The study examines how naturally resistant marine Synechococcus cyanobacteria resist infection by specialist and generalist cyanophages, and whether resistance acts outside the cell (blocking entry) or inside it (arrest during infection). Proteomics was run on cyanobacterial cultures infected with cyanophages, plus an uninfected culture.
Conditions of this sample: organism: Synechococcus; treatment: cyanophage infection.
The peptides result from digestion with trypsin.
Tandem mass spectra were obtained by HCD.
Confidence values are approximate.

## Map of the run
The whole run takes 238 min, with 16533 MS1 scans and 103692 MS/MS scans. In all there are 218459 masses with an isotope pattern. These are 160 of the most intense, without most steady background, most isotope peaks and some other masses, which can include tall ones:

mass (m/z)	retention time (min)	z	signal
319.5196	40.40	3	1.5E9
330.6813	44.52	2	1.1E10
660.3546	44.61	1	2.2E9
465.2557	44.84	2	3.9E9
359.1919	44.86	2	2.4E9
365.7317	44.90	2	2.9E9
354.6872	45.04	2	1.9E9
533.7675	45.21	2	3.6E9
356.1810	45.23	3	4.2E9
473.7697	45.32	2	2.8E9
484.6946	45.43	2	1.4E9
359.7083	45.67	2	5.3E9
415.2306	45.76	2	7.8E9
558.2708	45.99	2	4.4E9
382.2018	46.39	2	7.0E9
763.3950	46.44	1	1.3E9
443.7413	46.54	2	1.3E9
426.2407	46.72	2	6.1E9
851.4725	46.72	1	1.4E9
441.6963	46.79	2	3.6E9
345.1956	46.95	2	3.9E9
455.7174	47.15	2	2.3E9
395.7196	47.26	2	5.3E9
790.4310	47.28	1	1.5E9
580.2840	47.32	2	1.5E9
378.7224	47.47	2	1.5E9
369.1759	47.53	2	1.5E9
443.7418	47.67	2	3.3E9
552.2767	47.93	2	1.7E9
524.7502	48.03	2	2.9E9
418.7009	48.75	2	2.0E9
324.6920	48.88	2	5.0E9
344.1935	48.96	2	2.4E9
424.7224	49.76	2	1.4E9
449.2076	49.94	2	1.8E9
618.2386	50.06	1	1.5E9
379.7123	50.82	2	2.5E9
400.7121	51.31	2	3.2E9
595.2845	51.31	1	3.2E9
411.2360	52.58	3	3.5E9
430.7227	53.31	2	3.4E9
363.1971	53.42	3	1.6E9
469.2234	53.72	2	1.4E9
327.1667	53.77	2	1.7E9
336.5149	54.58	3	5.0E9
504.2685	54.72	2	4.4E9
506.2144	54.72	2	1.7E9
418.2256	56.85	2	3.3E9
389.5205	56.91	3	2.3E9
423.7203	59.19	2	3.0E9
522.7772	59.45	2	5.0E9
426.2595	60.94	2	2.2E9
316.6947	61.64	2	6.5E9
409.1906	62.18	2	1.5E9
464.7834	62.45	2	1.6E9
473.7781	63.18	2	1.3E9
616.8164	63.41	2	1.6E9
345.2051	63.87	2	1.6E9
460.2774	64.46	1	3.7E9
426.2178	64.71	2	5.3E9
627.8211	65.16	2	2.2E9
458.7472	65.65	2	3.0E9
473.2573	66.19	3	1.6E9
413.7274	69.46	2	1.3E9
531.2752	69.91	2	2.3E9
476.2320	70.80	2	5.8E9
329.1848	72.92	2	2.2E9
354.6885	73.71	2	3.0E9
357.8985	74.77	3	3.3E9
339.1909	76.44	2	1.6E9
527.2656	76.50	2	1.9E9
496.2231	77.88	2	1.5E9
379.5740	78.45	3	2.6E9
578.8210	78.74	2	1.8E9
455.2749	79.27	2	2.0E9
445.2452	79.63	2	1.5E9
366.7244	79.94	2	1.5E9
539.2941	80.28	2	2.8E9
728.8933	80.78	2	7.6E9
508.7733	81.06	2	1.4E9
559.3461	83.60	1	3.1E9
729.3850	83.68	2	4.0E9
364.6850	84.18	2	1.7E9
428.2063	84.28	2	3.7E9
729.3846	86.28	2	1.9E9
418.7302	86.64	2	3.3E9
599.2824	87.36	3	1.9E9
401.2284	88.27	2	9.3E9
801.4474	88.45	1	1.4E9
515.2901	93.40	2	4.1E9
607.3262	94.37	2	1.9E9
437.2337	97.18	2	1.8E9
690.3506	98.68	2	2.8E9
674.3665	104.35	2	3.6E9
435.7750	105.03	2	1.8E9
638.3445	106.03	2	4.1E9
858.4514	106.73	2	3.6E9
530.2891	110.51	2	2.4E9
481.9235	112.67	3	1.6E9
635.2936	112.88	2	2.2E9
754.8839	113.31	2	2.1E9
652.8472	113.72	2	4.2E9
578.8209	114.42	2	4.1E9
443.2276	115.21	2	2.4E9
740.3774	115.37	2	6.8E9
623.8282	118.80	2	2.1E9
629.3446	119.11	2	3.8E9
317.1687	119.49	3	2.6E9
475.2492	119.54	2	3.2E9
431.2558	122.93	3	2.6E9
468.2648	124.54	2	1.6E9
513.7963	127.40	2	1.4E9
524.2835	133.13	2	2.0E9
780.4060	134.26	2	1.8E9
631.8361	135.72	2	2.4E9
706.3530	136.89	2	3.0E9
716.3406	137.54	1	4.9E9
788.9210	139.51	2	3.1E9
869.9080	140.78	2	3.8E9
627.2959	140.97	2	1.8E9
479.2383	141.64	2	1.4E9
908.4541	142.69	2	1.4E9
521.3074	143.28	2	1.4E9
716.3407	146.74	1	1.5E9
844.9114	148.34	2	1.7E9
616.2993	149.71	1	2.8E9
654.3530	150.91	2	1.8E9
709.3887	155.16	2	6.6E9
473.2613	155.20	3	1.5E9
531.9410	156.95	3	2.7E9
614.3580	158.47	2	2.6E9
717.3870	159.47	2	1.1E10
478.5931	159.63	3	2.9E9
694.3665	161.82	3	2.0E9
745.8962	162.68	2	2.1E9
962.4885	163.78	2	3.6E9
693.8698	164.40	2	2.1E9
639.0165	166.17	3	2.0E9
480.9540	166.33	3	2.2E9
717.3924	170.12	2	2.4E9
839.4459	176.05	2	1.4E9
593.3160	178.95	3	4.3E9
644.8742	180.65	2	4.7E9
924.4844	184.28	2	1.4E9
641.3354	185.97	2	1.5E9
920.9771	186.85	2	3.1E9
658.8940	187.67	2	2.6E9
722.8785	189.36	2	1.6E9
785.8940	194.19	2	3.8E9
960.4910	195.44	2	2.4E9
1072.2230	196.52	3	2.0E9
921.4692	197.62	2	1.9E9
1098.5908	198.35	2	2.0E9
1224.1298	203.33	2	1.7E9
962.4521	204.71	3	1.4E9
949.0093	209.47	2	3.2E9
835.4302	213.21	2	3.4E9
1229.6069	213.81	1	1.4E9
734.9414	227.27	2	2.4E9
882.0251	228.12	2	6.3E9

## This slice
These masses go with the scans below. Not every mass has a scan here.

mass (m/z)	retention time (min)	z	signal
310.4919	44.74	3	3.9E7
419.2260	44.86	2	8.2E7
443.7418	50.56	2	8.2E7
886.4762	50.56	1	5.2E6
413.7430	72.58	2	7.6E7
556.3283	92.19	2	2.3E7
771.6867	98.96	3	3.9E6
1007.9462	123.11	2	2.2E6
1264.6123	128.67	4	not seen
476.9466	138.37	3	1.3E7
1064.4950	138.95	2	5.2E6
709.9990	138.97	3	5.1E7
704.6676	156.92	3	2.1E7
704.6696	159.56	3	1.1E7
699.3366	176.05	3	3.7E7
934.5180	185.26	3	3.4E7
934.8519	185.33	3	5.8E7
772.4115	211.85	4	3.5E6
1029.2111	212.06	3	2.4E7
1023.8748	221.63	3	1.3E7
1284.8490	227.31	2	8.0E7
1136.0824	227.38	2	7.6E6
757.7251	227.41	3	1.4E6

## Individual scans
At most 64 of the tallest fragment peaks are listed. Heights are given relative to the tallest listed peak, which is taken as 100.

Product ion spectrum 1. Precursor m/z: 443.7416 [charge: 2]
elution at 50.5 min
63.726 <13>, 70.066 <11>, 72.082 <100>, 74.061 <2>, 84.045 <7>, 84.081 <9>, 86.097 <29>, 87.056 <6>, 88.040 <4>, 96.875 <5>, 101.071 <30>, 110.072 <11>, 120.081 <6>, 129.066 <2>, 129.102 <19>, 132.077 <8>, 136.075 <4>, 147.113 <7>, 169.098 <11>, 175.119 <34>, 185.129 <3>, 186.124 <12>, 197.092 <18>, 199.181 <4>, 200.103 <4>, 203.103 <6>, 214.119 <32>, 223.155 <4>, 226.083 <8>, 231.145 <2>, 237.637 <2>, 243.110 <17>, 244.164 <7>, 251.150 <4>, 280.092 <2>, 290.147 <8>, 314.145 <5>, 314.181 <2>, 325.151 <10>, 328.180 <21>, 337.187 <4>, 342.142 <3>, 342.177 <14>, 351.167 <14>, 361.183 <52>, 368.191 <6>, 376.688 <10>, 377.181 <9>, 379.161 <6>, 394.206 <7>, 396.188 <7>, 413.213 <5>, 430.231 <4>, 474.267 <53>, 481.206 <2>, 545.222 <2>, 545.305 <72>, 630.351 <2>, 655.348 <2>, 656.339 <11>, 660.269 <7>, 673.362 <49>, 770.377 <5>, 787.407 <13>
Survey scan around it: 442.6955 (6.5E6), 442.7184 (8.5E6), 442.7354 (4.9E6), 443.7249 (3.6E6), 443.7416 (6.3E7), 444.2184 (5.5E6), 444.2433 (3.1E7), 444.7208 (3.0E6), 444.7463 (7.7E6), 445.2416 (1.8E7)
Candidate: VNQAIADR (very strong)
Labelled peaks: imm V (72.08), imm Q-NH3 (84.05), imm L/I (86.10), imm N (87.06), imm D (88.04), imm Q (101.07), y1 (175.12), int AI (185.13), a2 (186.12), b2-NH3 (197.09), int QA (200.10), b2 (214.12), y4^2+ (237.64), int NQ (243.11), y2 (290.15), int NQA (314.15), a3 (314.18), b3-NH3 (325.15), y6-H2O^2+ (328.18), y6^2+ (337.19), b3 (342.18), y3 (361.18), y7^2+ (394.21), b4-NH3 (396.19), b4 (413.21), y4 (474.27), y5 (545.31), y6-H2O (655.35), y6-NH3 (656.34), y6 (673.36), y7-NH3 (770.38), y7 (787.41)

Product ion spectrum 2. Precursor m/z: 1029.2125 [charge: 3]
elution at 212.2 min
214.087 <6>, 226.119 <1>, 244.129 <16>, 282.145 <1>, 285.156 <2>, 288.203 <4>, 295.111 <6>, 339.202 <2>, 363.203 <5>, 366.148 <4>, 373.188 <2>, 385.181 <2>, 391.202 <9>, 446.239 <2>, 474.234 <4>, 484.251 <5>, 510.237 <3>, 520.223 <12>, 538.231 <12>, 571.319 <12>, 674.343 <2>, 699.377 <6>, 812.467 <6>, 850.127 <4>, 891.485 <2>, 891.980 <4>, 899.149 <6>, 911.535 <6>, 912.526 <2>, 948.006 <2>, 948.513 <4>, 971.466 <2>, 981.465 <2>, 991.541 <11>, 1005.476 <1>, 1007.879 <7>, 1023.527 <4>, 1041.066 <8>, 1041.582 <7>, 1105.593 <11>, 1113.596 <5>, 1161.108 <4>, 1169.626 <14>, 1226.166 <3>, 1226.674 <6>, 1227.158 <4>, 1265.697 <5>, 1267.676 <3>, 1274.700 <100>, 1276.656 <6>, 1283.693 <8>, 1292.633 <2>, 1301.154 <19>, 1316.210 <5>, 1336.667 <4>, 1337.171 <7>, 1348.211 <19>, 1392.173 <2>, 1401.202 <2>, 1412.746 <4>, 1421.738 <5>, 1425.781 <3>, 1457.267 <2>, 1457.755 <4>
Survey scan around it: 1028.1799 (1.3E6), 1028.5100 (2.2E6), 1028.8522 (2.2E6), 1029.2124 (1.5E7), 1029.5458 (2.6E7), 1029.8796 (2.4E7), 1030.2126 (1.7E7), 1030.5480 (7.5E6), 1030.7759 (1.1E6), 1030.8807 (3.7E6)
Candidate: TAAFM[Oxidation]PLQEVSINRVEGLSDVLQPGEIR (strong)
Labelled peaks: b3-H2O (226.12), b3 (244.13), y2 (288.20), int FM[Oxidation] (295.11), int PLQ (339.20), a4 (363.20), int AFM[Oxidation] (366.15), b4-H2O (373.19), b4 (391.20), b5-CH4SO (474.23), a5 (510.24), b5-H2O (520.22), b5 (538.23), y5 (571.32), y6 (699.38), y7 (812.47), y16^2+ (891.49), y8 (911.54), y17^2+ (948.01), y18^2+ (991.54), b9 (1005.48), p-CH4SO^3+ (1007.88), p-NH3^3+ (1023.53), y19^2+ (1041.07), y20^2+ (1105.59), y10 (1113.60), y21-NH3^2+ (1161.11), y21^2+ (1169.63), y22^2+ (1226.17), y11 (1226.67), y12-H2O (1265.70), y23^2+ (1274.70), y12 (1283.69), y24-CH4SO^2+ (1316.21), y24^2+ (1348.21), y13 (1412.75), y25^2+ (1421.74), y26^2+ (1457.27)

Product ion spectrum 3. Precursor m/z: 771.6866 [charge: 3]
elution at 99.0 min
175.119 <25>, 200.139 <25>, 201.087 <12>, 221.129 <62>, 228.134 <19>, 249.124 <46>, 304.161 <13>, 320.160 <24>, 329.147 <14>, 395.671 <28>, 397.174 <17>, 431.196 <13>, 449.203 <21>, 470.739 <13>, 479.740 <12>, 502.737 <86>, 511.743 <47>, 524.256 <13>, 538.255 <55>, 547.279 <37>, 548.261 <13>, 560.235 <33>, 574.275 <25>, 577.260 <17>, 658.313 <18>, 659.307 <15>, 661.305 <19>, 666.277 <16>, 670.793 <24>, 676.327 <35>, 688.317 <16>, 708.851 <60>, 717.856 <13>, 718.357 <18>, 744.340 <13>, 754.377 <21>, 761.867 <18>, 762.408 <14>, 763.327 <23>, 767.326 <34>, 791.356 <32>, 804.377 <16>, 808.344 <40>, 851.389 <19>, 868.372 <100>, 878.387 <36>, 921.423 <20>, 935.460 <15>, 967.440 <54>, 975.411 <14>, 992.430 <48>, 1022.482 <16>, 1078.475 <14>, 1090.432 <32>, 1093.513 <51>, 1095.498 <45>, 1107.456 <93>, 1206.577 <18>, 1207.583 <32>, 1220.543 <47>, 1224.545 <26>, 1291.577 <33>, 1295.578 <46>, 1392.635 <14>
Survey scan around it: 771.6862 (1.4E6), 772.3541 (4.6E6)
Candidate: RAM[Oxidation]AQSM[Oxidation]LTALDNSDEGSVER (very strong)
Labelled peaks: y1 (175.12), y2 (304.16), b7-H2O^2+ (395.67), b9-H2O^2+ (502.74), b9^2+ (511.74), b10-H2O^2+ (538.26), y5 (547.28), b5 (574.28), y6-H2O (658.31), y6-NH3 (659.31), b6 (661.31), y6 (676.33), y7 (791.36), b7 (808.34), y8 (878.39), b8 (921.42), y9-NH3 (975.41), y9 (992.43), b9 (1022.48), y10-NH3 (1090.43), b10 (1093.51), y10 (1107.46), y11 (1220.54), y12 (1291.58), y13 (1392.64)
Probable co-eluting peptide: TFAEQVTTEEM[Oxidation]NK (2+), giving b2 (249.12), b3 (320.16), b4 (449.20), b5 (577.26), y5 (666.28), y6 (767.33), y7 (868.37), y8 (967.44), y9 (1095.50), y10 (1224.55), y11 (1295.58)

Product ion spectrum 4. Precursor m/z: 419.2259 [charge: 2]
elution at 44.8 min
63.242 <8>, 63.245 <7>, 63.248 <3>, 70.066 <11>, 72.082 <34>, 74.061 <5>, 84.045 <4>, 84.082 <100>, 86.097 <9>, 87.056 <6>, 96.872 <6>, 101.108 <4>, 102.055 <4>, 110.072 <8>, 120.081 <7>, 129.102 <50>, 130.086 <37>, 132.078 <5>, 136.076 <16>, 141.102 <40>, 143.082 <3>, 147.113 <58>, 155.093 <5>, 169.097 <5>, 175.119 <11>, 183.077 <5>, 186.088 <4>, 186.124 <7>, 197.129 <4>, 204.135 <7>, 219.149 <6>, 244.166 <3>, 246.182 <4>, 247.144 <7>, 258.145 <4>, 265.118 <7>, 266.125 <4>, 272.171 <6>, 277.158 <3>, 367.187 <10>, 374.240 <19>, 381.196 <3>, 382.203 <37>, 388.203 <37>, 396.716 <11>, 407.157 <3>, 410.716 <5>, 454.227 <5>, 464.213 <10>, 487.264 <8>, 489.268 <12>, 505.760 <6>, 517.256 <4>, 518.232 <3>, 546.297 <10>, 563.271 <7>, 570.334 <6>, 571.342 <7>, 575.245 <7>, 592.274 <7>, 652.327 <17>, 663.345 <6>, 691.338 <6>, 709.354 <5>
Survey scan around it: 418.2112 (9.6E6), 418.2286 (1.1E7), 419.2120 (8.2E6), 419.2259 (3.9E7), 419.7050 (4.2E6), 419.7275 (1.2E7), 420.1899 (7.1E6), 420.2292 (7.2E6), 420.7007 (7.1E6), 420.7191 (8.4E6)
Candidate: [Carbamidomethyl]-KYDAGVK (weak) / K[Carbamidomethyl]YDAGVK (very weak)
Same sequence; the site is what is uncertain.
Labelled peaks (best match): imm V (72.08), imm K-NH3 (84.08), imm K (101.11), y1-H2O (129.10), y1-NH3 (130.09), imm Y (136.08), y1 (147.11), b1 (186.12), y2 (246.18), y4 (374.24), int YDAG (407.16), p-NH3^2+ (410.72), b3 (464.21), y5 (489.27), b4-NH3 (518.23), b5-NH3 (575.25), b5 (592.27), y6 (652.33), a6 (663.35), b6 (691.34)

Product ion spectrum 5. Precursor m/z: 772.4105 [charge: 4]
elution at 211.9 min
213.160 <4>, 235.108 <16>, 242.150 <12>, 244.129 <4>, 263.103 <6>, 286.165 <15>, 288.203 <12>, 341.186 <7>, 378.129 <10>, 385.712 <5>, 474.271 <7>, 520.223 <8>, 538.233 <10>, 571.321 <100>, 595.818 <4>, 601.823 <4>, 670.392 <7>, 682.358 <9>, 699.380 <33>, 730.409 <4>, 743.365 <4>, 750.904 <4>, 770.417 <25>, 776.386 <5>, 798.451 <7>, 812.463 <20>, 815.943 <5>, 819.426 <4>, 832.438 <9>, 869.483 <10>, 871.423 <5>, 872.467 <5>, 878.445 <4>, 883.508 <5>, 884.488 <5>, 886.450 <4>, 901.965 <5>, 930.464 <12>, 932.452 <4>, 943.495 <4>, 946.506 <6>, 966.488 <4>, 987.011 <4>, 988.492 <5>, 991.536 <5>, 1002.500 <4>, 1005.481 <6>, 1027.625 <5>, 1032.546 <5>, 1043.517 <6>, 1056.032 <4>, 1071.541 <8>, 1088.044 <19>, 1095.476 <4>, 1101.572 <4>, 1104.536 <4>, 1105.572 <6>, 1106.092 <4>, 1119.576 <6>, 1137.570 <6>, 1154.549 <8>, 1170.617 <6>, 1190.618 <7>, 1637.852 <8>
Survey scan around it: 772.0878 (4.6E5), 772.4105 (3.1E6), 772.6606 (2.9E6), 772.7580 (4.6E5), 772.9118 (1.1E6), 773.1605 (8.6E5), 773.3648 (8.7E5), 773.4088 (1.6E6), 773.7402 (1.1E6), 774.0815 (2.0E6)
Candidate: TAAFM[Oxidation]PLQEVSINRVEGLSDVLQPGEIR as its M+1 isotope (very strong)
Labelled peaks: int VL (213.16), int LQ (242.15), b3 (244.13), y5^2+ (286.17), y2 (288.20), y6-H2O^2+ (341.19), y4 (474.27), b5-H2O (520.22), b5 (538.23), y5 (571.32), y6-NH3 (682.36), y6 (699.38), y7 (812.46), b16^2+ (901.97), b17^2+ (930.46), b18^2+ (987.01), y18^2+ (991.54), b9 (1005.48), b20^2+ (1088.04), b10 (1104.54), b21^2+ (1137.57)

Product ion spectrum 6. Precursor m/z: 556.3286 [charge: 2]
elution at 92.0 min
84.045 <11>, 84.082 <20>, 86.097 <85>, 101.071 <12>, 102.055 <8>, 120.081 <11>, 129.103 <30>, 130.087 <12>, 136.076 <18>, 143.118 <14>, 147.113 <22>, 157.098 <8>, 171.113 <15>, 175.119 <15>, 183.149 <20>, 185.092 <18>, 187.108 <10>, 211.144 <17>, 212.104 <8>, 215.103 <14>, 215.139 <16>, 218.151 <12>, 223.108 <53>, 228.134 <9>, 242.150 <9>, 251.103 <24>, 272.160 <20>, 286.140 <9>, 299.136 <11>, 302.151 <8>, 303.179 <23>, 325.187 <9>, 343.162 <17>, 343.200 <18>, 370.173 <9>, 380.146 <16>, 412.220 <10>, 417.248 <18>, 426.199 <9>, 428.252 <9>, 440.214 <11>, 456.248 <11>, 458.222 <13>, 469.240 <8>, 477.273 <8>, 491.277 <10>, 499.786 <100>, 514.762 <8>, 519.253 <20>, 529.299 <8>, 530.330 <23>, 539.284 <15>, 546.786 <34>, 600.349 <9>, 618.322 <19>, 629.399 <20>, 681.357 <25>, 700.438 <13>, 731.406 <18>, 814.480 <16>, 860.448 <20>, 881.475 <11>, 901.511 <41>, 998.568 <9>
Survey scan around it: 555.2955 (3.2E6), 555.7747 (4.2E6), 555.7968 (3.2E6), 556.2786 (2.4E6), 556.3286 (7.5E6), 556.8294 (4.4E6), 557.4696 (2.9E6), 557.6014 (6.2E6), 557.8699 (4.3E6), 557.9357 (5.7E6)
Candidate: LPSNAVIAQAK (very strong)
Labelled peaks: imm Q-NH3 (84.05), imm K-NH3 (84.08), imm L/I (86.10), imm Q (101.07), y1-H2O (129.10), y1-NH3 (130.09), y1 (147.11), a2 (183.15), b2 (211.14), y2 (218.15), int PSN (299.14), int PSNA (370.17), b4 (412.22), y4 (417.25), int PSNAV (469.24), y10-NH3^2+ (491.28), y10^2+ (499.79), y5 (530.33), y6 (629.40), y7 (700.44), y8 (814.48), y9 (901.51), y10 (998.57)

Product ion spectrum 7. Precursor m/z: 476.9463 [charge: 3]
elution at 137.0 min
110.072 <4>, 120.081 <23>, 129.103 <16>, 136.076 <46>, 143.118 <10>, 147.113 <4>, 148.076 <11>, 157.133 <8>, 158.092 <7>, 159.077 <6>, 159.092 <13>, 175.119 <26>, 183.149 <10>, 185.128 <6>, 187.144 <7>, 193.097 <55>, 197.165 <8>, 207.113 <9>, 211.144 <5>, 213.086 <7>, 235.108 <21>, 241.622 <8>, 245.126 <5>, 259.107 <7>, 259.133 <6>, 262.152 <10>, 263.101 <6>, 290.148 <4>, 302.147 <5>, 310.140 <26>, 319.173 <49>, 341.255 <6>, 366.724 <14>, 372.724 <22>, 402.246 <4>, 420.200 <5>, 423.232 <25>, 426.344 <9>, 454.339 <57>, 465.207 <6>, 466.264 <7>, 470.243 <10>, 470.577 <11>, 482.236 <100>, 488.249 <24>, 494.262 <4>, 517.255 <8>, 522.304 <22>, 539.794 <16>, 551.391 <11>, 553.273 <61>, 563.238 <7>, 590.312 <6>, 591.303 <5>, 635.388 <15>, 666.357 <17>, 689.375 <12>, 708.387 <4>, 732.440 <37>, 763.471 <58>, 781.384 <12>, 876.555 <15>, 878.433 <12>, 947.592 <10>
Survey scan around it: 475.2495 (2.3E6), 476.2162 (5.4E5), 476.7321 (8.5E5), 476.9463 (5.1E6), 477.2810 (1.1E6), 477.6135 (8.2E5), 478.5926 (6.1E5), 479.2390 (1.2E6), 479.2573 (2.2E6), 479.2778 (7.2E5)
Candidate: KLVIPPDLAYGSR (very strong)
Labelled peaks: imm Y (136.08), int LA-CO (157.13), y1-NH3 (158.09), y1 (175.12), int IP-CO (183.15), int LA (185.13), int AY-CO (207.11), int IP (211.14), int PD (213.09), int AY (235.11), y4^2+ (241.62), y2-NH3 (245.13), y2 (262.15), y3-NH3 (302.15), int PPD (310.14), y3 (319.17), b3 (341.26), a4 (426.34), b4 (454.34), y4-NH3 (465.21), y4 (482.24), y9^2+ (488.25), int PPDLA (494.26), b5 (551.39), y5 (553.27), y6 (666.36), b7 (763.47), y7 (781.38), b8 (876.56), y8 (878.43), b9 (947.59)

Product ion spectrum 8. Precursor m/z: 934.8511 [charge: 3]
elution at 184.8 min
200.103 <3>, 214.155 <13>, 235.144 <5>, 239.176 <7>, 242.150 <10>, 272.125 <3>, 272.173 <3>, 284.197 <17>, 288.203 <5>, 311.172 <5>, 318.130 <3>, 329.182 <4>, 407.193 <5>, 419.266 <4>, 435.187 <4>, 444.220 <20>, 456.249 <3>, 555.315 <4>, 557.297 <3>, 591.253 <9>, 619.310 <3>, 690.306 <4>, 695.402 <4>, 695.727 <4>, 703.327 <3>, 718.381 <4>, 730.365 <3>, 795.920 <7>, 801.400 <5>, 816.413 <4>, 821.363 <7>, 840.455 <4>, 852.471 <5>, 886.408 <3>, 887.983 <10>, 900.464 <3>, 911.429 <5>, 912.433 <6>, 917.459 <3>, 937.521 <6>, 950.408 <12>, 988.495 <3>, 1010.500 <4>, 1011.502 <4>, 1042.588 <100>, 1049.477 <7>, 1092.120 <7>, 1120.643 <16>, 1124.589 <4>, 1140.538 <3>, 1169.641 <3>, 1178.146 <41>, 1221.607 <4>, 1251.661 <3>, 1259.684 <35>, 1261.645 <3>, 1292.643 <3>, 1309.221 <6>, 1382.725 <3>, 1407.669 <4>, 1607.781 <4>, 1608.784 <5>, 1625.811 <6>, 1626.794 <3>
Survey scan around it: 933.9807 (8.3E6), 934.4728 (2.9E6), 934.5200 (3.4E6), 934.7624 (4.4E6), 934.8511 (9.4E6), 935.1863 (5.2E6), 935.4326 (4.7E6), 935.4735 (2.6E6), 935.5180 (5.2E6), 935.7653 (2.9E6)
Candidate: LAVYN[Deamidated]GVPLVALGAQPENLPNRPEIR as its M+1 isotope (strong)
Labelled peaks: int AQ (200.10), int ALG (242.15), int N[Deamidated]GV (272.13), b3 (284.20), y2 (288.20), int VYN[Deamidated]G (435.19), b6 (619.31), b7 (718.38), y14^2+ (795.92), y15^2+ (852.47), y16^2+ (887.98), y17^2+ (937.52), y19^2+ (1042.59), y20^2+ (1092.12), y21^2+ (1120.64), y22-NH3^2+ (1169.64), y22^2+ (1178.15), y23^2+ (1259.68), y24^2+ (1309.22)

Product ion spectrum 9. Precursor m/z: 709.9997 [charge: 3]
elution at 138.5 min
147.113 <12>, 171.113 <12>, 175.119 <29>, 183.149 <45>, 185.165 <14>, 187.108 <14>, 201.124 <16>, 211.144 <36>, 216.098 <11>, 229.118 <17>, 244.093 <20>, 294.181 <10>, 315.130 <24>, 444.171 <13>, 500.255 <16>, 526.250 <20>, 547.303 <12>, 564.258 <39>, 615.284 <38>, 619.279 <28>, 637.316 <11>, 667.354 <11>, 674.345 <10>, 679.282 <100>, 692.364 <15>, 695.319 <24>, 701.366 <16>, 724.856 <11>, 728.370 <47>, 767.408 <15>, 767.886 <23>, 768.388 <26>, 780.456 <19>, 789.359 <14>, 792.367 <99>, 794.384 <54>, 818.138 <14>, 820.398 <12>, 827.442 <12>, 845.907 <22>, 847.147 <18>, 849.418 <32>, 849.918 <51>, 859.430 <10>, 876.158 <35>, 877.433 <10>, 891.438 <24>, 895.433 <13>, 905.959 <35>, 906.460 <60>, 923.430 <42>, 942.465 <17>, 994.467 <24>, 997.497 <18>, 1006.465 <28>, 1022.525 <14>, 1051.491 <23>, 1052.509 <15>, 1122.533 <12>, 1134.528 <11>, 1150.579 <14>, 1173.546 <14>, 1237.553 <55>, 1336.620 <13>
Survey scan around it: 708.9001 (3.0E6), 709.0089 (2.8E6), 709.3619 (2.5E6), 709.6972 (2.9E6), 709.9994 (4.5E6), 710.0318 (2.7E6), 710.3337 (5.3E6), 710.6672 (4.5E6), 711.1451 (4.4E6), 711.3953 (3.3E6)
Candidate: YRDM[Oxidation]LVEAGADVLDNQM[Oxidation]R (very strong)
Labelled peaks: y1 (175.12), int GAD (244.09), int AGAD (315.13), y4-CH4SO (500.26), b9^2+ (526.25), y4 (564.26), y5-CH4SO (615.28), b11^2+ (619.28), y5 (679.28), b5 (695.32), y6-CH4SO (728.37), y6 (792.37), b6 (794.38), y7-CH4SO (827.44), b7-CH4SO (859.43), y7 (891.44), a7 (895.43), b7 (923.43), y8-CH4SO (942.47), b8 (994.47), y8 (1006.47), b9 (1051.49), b10 (1122.53), y10 (1134.53), b11 (1237.55), b12 (1336.62)

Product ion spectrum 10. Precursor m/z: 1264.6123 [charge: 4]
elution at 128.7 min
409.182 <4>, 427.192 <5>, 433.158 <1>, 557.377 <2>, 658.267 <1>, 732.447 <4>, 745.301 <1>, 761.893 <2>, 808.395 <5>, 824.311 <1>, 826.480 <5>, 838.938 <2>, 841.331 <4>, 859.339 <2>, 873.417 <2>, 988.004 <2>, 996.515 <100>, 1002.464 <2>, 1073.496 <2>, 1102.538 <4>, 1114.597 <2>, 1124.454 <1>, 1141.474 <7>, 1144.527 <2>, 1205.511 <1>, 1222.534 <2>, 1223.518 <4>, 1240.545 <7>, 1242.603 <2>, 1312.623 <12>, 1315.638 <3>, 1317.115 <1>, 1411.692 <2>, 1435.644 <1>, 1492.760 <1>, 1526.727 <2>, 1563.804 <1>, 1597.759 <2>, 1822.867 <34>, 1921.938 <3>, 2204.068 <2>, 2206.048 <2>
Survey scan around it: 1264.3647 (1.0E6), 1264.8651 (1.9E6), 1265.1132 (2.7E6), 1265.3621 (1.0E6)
Candidate: unassigned

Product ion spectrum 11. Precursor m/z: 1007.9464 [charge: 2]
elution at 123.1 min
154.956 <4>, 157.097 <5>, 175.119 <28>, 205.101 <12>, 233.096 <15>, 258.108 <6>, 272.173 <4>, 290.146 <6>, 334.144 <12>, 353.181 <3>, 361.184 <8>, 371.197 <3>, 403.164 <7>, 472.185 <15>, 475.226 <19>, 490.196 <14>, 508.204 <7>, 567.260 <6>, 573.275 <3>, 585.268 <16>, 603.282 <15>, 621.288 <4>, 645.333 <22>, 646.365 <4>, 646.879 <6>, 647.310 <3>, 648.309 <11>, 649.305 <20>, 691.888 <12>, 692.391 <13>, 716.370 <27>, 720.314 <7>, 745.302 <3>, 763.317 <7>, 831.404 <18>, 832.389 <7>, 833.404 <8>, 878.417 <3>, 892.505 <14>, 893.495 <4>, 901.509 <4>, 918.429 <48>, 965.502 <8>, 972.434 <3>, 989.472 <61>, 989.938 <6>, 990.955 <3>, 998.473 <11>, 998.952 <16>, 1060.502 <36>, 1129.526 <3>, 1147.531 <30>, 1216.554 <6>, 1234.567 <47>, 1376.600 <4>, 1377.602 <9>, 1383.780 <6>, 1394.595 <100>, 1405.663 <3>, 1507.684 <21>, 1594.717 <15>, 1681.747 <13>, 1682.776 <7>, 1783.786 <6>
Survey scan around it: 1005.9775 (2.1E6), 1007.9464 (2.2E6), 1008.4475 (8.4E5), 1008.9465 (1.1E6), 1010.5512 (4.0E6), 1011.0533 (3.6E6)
Candidate: no reliable match

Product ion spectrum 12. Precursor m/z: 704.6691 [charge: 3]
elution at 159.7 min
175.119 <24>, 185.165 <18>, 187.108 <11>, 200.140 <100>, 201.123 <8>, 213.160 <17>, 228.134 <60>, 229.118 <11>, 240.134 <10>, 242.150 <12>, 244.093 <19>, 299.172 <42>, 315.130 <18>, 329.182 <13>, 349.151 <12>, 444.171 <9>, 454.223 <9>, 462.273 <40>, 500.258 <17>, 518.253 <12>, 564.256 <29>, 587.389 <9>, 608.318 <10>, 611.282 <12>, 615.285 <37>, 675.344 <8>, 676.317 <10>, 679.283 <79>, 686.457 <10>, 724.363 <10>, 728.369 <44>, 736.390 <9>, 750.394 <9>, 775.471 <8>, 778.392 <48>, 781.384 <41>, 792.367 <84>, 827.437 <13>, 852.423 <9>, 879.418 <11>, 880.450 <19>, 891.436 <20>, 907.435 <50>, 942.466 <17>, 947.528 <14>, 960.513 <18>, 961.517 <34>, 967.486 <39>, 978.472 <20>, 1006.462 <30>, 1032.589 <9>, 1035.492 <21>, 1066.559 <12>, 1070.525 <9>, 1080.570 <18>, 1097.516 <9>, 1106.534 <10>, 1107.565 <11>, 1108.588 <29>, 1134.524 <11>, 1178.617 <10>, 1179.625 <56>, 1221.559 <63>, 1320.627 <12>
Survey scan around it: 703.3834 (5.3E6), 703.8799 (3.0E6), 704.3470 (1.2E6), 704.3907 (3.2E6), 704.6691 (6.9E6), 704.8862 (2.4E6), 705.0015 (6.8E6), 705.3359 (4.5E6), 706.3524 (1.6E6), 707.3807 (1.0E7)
Compared with scan 9, this peptide measures about 15.99 Da lighter. Recurring here: that scan's y1, y4, y5, y6, y7, y8 and y10. Moved by the same mass, divided by the ion's charge: scan 9's b6 to 778.39, b7 to 907.44, b8 to 978.47, b9 to 1035.49, b9^2+ to 518.25.
Candidate: YRDMLVEAGADVLDNQM[Oxidation]R (very strong)
Labelled peaks: y1 (175.12), int GAD (244.09), int AGAD (315.13), b7^2+ (454.22), y4-CH4SO (500.26), b9^2+ (518.25), y4 (564.26), b11^2+ (611.28), y5-CH4SO (615.29), y5 (679.28), y6-CH4SO (728.37), a6 (750.39), b6 (778.39), y6 (792.37), y7-CH4SO (827.44), y7 (891.44), b7 (907.44), y8-CH4SO (942.47), b8 (978.47), y8 (1006.46), b9 (1035.49), y10-CH4SO (1070.53), b10 (1106.53), y10 (1134.52), b11 (1221.56), b12 (1320.63)
Probable co-eluting peptide: GSIALSVGGSYELR (2+), giving b4 (329.18), y6 (724.36), y7 (781.38), y8 (880.45), y9 (967.49), y10 (1080.57)

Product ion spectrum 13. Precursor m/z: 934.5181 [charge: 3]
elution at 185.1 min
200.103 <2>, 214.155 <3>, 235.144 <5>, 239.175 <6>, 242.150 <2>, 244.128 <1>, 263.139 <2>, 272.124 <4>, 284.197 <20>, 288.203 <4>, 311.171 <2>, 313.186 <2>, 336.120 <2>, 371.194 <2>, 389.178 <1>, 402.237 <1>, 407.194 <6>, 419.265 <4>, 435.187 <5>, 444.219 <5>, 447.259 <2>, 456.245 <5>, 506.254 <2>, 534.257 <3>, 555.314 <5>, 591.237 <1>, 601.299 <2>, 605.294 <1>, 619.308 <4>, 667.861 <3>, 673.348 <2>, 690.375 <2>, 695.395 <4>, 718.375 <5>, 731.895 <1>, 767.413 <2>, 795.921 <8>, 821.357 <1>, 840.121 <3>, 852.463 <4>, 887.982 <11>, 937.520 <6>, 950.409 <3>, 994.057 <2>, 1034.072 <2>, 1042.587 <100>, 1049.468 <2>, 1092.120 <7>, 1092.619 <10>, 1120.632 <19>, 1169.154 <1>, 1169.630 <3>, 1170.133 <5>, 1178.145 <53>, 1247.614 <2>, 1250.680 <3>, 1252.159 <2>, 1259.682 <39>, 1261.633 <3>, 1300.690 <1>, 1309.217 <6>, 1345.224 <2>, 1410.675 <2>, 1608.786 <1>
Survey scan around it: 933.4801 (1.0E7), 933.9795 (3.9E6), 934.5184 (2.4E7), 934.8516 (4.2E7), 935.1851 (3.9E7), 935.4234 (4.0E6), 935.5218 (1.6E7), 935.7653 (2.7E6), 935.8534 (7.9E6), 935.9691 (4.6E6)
Candidate: LAVYN[Deamidated]GVPLVALGAQPENLPNRPEIR (very strong)
Labelled peaks: int AQ (200.10), int VY-CO (235.14), int ALG (242.15), int VY (263.14), int N[Deamidated]GV (272.12), b3 (284.20), y2 (288.20), int ALGA (313.19), int YN[Deamidated]G (336.12), a4 (419.27), int VYN[Deamidated]G (435.19), b4 (447.26), b6-H2O (601.30), b6 (619.31), y11^2+ (667.86), b7 (718.38), y12^2+ (731.90), y13^2+ (767.41), y14^2+ (795.92), y23^3+ (840.12), y15^2+ (852.46), y16^2+ (887.98), y17^2+ (937.52), y18^2+ (994.06), y19-NH3^2+ (1034.07), y19^2+ (1042.59), y20^2+ (1092.12), y20^2+ iso1 (1092.62), y21^2+ (1120.63), y22-H2O^2+ (1169.15), y22-NH3^2+ (1169.63), y22-NH3^2+ iso1 (1170.13), y22^2+ (1178.15), y23-H2O^2+ (1250.68), y23^2+ (1259.68), y24-NH3^2+ (1300.69), y24^2+ (1309.22)

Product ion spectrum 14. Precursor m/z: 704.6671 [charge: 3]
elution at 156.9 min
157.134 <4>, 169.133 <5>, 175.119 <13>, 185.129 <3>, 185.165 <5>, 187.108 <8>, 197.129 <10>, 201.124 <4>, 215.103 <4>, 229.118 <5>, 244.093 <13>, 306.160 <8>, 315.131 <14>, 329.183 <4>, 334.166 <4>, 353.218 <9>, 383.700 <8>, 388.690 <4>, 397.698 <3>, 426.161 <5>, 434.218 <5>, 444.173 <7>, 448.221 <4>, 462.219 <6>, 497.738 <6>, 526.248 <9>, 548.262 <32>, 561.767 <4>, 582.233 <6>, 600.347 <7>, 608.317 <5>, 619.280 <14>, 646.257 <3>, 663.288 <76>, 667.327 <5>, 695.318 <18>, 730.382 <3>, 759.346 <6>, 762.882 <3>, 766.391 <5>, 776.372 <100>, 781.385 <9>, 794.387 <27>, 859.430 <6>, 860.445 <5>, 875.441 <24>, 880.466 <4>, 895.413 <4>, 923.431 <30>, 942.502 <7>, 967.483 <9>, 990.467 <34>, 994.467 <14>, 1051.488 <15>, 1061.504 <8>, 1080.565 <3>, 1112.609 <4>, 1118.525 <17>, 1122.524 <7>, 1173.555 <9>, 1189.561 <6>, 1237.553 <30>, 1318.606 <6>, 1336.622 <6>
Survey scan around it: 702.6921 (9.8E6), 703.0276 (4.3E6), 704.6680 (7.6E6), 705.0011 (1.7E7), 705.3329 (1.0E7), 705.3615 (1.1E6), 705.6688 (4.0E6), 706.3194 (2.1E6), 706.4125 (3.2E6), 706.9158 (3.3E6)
Compared with scan 9, this peptide measures about 16.00 Da lighter. Shared peaks include that scan's b8, b9, b9^2+, b10, b11, b11^2+, b12 and y1. Shifted by that mass: scan 9's y4 to 548.26, y5 to 663.29, y6 to 776.37, y7 to 875.44, y8 to 990.47.
Candidate: YRDM[Oxidation]LVEAGADVLDNQMR (very strong)
Labelled peaks: y1 (175.12), int DV-CO (187.11), int VE-CO (201.12), int DV (215.10), int VE (229.12), int GAD (244.09), y2 (306.16), int AGAD (315.13), y6^2+ (388.69), b6^2+ (397.70), y3 (434.22), b7^2+ (462.22), b8^2+ (497.74), b9^2+ (526.25), y4 (548.26), b10^2+ (561.77), b4 (582.23), b11^2+ (619.28), y5-NH3 (646.26), y5 (663.29), a5 (667.33), b5 (695.32), y6-NH3 (759.35), a6 (766.39), y6 (776.37), b6 (794.39), b7-CH4SO (859.43), y7 (875.44), b16-NH3^2+ (895.41), b7 (923.43), y8 (990.47), b8 (994.47), b9 (1051.49), y9 (1061.50), y10 (1118.53), b10 (1122.52), b11-CH4SO (1173.56), y11 (1189.56), b11 (1237.55), y12 (1318.61), b12 (1336.62)

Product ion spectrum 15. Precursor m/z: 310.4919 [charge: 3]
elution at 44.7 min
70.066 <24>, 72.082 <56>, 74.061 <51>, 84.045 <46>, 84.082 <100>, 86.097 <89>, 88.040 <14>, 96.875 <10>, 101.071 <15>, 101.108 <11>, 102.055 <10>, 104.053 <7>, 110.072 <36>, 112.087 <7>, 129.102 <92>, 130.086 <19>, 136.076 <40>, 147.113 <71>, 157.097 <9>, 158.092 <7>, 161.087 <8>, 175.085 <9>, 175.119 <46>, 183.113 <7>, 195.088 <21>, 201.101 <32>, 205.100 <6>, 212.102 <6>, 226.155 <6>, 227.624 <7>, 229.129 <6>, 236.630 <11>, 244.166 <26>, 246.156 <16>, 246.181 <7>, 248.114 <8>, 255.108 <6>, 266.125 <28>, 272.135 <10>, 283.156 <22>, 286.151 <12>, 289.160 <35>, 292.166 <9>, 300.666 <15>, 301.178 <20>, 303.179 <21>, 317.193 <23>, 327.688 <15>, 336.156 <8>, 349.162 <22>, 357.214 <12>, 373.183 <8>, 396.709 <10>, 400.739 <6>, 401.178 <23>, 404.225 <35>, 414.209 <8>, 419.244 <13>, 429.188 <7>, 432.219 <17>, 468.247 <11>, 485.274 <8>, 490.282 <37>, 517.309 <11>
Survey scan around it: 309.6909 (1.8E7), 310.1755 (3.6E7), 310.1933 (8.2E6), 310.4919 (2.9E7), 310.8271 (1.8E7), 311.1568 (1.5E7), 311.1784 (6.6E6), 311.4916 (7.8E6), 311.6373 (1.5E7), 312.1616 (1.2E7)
Candidate: M[Oxidation]GAHLTQR (very strong)
Labelled peaks: imm T (74.06), imm Q-NH3 (84.05), imm L/I (86.10), imm Q (101.07), imm M (104.05), imm H (110.07), imm R-NH3 (112.09), y1-NH3 (158.09), y1 (175.12), b3-CH4SO (212.10), int GAH (266.13), y2-NH3 (286.15), p-CH4SO^3+ (289.16), y2 (303.18), y5^2+ (327.69), b4-CH4SO (349.16), y3 (404.23), y4 (517.31)

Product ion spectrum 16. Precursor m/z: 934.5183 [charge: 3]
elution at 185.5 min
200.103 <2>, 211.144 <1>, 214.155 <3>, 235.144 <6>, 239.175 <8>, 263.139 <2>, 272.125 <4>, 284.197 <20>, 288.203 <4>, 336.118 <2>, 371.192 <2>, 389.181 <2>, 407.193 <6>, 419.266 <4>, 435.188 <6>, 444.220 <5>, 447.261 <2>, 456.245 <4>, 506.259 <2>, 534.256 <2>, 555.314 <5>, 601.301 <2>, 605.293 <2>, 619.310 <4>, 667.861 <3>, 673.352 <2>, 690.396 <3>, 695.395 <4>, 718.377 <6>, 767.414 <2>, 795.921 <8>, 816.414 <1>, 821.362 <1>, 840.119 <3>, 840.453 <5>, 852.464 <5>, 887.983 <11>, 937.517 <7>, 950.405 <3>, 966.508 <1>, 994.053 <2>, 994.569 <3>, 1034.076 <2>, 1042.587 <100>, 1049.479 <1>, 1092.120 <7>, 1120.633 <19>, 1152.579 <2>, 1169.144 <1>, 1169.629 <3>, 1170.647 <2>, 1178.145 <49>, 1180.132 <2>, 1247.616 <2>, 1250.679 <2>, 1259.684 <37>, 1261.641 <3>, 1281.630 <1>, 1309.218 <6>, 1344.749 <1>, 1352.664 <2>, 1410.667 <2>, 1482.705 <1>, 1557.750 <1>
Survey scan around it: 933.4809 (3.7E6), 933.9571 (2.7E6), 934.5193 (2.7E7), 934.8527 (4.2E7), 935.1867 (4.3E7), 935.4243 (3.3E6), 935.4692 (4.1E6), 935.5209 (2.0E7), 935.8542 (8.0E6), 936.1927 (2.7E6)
The same precursor as scan 13 and at about the same time. Recurring here: scan 13's y18^2+, y19^2+, y20^2+, y21^2+, y22^2+, y23^2+, y23^3+ and y24^2+.
Candidate: LAVYN[Deamidated]GVPLVALGAQPENLPNRPEIR (very strong)
Labelled peaks: int AQ (200.10), int PL (211.14), int VY-CO (235.14), int VY (263.14), int N[Deamidated]GV (272.13), b3 (284.20), y2 (288.20), int YN[Deamidated]G (336.12), a4 (419.27), int VYN[Deamidated]G (435.19), b4 (447.26), b6-H2O (601.30), b6 (619.31), y11^2+ (667.86), b7 (718.38), y13^2+ (767.41), y14^2+ (795.92), y23^3+ (840.12), y23^3+ iso1 (840.45), y15^2+ (852.46), y16^2+ (887.98), y17^2+ (937.52), y18^2+ (994.05), y19-NH3^2+ (1034.08), y19^2+ (1042.59), y20^2+ (1092.12), y21^2+ (1120.63), y22-H2O^2+ (1169.14), y22-NH3^2+ (1169.63), y22^2+ (1178.15), y23-H2O^2+ (1250.68), y23^2+ (1259.68), y24^2+ (1309.22)

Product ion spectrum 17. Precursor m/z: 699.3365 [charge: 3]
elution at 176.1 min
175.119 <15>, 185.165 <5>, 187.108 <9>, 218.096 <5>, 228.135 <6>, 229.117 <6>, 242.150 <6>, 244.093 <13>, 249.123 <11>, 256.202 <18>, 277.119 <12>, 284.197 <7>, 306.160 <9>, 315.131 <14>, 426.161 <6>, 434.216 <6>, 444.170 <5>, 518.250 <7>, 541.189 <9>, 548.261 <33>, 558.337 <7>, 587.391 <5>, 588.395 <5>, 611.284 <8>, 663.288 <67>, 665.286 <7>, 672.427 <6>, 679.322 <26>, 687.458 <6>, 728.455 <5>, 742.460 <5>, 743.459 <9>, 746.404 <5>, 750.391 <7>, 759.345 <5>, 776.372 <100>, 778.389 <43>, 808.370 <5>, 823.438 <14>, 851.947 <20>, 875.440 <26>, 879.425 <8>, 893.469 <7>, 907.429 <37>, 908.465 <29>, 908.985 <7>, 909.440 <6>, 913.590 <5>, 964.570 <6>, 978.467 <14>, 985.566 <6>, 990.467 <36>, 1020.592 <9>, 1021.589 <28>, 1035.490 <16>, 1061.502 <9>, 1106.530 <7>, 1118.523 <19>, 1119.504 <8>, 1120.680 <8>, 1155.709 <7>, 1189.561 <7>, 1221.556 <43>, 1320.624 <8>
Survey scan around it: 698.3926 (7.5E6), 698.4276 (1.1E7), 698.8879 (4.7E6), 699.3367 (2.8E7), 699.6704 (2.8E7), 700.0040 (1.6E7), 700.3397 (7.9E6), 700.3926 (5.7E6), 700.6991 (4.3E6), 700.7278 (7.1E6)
Relative to scan 14, the neutral mass is about 15.99 Da lighter. Shared peaks include scan 14's y4, y5, y6, y7, y8, y9, y10 and y11. Shifted by that mass: scan 14's b5 to 679.32, b6 to 778.39, b7 to 907.43, b8 to 978.47, b9 to 1035.49.
Candidate: YRDMLVEAGADVLDNQMR (very strong)
Labelled peaks: y1 (175.12), int VE (229.12), int GAD (244.09), y2 (306.16), int AGAD (315.13), y3 (434.22), b9^2+ (518.25), y4 (548.26), b11^2+ (611.28), y5 (663.29), b5 (679.32), a6 (750.39), y6-NH3 (759.35), y6 (776.37), b6 (778.39), y7 (875.44), b7 (907.43), b8 (978.47), y8 (990.47), b9 (1035.49), y9 (1061.50), b10 (1106.53), y10 (1118.52), y11 (1189.56), b11 (1221.56), b12 (1320.62)

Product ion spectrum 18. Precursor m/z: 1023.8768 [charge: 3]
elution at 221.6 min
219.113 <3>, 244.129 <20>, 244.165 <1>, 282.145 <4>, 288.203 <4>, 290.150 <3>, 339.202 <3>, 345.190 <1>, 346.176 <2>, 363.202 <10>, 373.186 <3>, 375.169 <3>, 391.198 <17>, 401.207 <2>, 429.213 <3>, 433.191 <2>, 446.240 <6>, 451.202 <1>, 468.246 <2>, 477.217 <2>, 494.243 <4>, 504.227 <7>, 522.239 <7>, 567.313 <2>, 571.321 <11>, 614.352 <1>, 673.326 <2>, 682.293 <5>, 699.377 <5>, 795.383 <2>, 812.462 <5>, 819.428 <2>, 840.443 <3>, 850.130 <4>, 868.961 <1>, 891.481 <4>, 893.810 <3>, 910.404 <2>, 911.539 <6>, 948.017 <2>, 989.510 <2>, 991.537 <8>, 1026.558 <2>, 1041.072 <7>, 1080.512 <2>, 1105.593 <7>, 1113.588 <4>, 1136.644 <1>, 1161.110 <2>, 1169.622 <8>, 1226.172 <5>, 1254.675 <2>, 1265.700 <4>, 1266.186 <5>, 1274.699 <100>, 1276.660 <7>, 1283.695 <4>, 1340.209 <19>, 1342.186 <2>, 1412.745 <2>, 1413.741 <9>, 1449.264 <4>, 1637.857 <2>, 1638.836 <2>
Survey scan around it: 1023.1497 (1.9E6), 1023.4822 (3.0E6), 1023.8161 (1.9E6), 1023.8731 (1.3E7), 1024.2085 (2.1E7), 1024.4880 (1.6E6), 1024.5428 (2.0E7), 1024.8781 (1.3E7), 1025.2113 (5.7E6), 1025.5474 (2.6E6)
Against scan 2, this peptide measures about 16.01 Da lighter. Shared peaks include that scan's y16^2+, y17^2+, y18^2+, y19^2+, y20^2+, y21^2+, y22^2+ and y23^2+. Moved by the same mass, divided by the ion's charge: scan 2's y24^2+ to 1340.21, y25^2+ to 1413.74, y26^2+ to 1449.26.
Candidate: TAAFMPLQEVSINRVEGLSDVLQPGEIR (very strong)
Labelled peaks: int AF (219.11), b3 (244.13), y2 (288.20), int AAF (290.15), int PLQ (339.20), a4 (363.20), b4-H2O (373.19), b4 (391.20), int PLQE (468.25), a5 (494.24), b5-H2O (504.23), b5 (522.24), int PLQEV (567.31), y5 (571.32), y6 (699.38), y7 (812.46), y16^2+ (891.48), y8 (911.54), y17^2+ (948.02), y18^2+ (991.54), y9 (1026.56), y19^2+ (1041.07), y20^2+ (1105.59), y10 (1113.59), y21-NH3^2+ (1161.11), y21^2+ (1169.62), y22^2+ (1226.17), y23-NH3^2+ (1266.19), y23^2+ (1274.70), y12 (1283.70), y24^2+ (1340.21), y13 (1412.75), y25^2+ (1413.74), y26^2+ (1449.26)

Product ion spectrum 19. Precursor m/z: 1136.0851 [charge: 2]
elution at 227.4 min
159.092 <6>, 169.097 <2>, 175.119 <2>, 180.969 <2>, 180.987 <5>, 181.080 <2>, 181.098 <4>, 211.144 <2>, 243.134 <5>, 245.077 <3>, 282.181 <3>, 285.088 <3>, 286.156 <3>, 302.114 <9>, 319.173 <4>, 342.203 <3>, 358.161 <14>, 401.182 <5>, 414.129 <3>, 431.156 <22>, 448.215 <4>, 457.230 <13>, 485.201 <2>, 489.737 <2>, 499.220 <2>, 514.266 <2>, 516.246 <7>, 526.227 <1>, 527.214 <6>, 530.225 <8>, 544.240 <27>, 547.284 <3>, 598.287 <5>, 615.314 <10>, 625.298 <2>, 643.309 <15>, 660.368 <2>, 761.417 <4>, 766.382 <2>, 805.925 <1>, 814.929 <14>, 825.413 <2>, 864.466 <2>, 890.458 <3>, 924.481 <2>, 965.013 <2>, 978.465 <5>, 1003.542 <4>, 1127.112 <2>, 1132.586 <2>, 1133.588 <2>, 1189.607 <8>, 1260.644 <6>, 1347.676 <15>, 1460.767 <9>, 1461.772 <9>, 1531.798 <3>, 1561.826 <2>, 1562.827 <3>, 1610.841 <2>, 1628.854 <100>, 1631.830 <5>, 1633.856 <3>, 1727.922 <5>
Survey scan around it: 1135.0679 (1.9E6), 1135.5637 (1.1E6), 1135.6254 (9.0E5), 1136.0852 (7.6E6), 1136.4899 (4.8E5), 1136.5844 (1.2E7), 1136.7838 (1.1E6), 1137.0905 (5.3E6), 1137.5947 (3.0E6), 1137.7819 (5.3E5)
Candidate: WDELVPALSAGELETLVESGR (very strong)
Labelled peaks: imm W (159.09), int PA (169.10), y1 (175.12), int EL (243.13), int DE (245.08), int PAL (282.18), b2 (302.11), y3 (319.17), int ELV (342.20), int DEL (358.16), b3 (431.16), y4 (448.22), int DELV (457.23), a4 (516.25), b4-H2O (526.23), b4 (544.24), y5 (547.28), a5 (615.31), b5-H2O (625.30), b5 (643.31), y6 (660.37), y7 (761.42), y16-H2O^2+ (805.93), y16^2+ (814.93), y17^2+ (864.47), y8 (890.46), b8 (924.48), y9 (1003.54), y10 (1132.59), y10 iso1 (1133.59), y11 (1189.61), y12 (1260.64), y13 (1347.68), y14 (1460.77), y14 iso1 (1461.77), y15 (1531.80), y16-H2O (1610.84), y16 (1628.85), y17 (1727.92)

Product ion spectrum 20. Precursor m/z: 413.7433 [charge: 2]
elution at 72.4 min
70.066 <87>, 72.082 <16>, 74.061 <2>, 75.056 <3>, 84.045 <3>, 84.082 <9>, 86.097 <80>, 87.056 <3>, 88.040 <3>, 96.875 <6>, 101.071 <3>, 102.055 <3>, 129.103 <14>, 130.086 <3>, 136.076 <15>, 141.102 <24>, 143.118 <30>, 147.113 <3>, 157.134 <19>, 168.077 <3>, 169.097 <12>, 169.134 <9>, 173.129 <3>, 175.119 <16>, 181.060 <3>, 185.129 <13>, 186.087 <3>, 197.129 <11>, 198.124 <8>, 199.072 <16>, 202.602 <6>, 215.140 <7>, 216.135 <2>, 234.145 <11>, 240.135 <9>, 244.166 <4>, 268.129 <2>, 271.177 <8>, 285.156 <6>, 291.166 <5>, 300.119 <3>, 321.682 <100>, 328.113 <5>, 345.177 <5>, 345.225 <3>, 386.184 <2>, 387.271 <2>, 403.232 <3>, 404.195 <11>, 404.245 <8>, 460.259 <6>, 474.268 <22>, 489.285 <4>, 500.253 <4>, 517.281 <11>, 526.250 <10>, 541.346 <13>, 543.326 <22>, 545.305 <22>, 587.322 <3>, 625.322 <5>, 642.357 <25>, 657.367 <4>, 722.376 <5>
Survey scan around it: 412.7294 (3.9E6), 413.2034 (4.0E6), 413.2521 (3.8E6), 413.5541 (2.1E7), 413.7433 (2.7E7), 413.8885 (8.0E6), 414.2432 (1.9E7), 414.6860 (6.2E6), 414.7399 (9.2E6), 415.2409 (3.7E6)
Candidate: IAPAALDR (very strong)
Labelled peaks: imm P (70.07), imm L/I (86.10), imm D (88.04), int AP-CO (141.10), a2 (157.13), int AP (169.10), y1 (175.12), b2 (185.13), int APA (240.14), y6^2+ (321.68), y3 (403.23), y4 (474.27), y5 (545.31), y6 (642.36)

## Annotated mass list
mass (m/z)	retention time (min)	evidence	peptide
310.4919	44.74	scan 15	M[Oxidation]GAHLTQR
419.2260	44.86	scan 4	[Carbamidomethyl]-KYDAGVK (only a guess)
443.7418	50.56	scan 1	VNQAIADR
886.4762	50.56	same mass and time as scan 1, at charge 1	VNQAIADR
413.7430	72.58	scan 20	IAPAALDR
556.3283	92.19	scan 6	LPSNAVIAQAK
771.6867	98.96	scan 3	RAM[Oxidation]AQSM[Oxidation]LTALDNSDEGSVER
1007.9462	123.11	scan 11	unlabelled
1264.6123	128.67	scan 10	unlabelled
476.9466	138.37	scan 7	KLVIPPDLAYGSR
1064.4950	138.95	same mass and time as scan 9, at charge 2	YRDM[Oxidation]LVEAGADVLDNQM[Oxidation]R
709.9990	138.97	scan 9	YRDM[Oxidation]LVEAGADVLDNQM[Oxidation]R
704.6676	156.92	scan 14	YRDM[Oxidation]LVEAGADVLDNQMR
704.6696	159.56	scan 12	YRDMLVEAGADVLDNQM[Oxidation]R
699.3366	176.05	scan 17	YRDMLVEAGADVLDNQMR
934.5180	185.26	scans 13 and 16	LAVYN[Deamidated]GVPLVALGAQPENLPNRPEIR
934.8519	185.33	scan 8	LAVYN[Deamidated]GVPLVALGAQPENLPNRPEIR as its M+1 isotope
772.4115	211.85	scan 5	TAAFM[Oxidation]PLQEVSINRVEGLSDVLQPGEIR as its M+1 isotope
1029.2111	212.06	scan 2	TAAFM[Oxidation]PLQEVSINRVEGLSDVLQPGEIR
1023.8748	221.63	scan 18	TAAFMPLQEVSINRVEGLSDVLQPGEIR
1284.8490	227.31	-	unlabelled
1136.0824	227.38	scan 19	WDELVPALSAGELETLVESGR
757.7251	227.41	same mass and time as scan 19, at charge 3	WDELVPALSAGELETLVESGR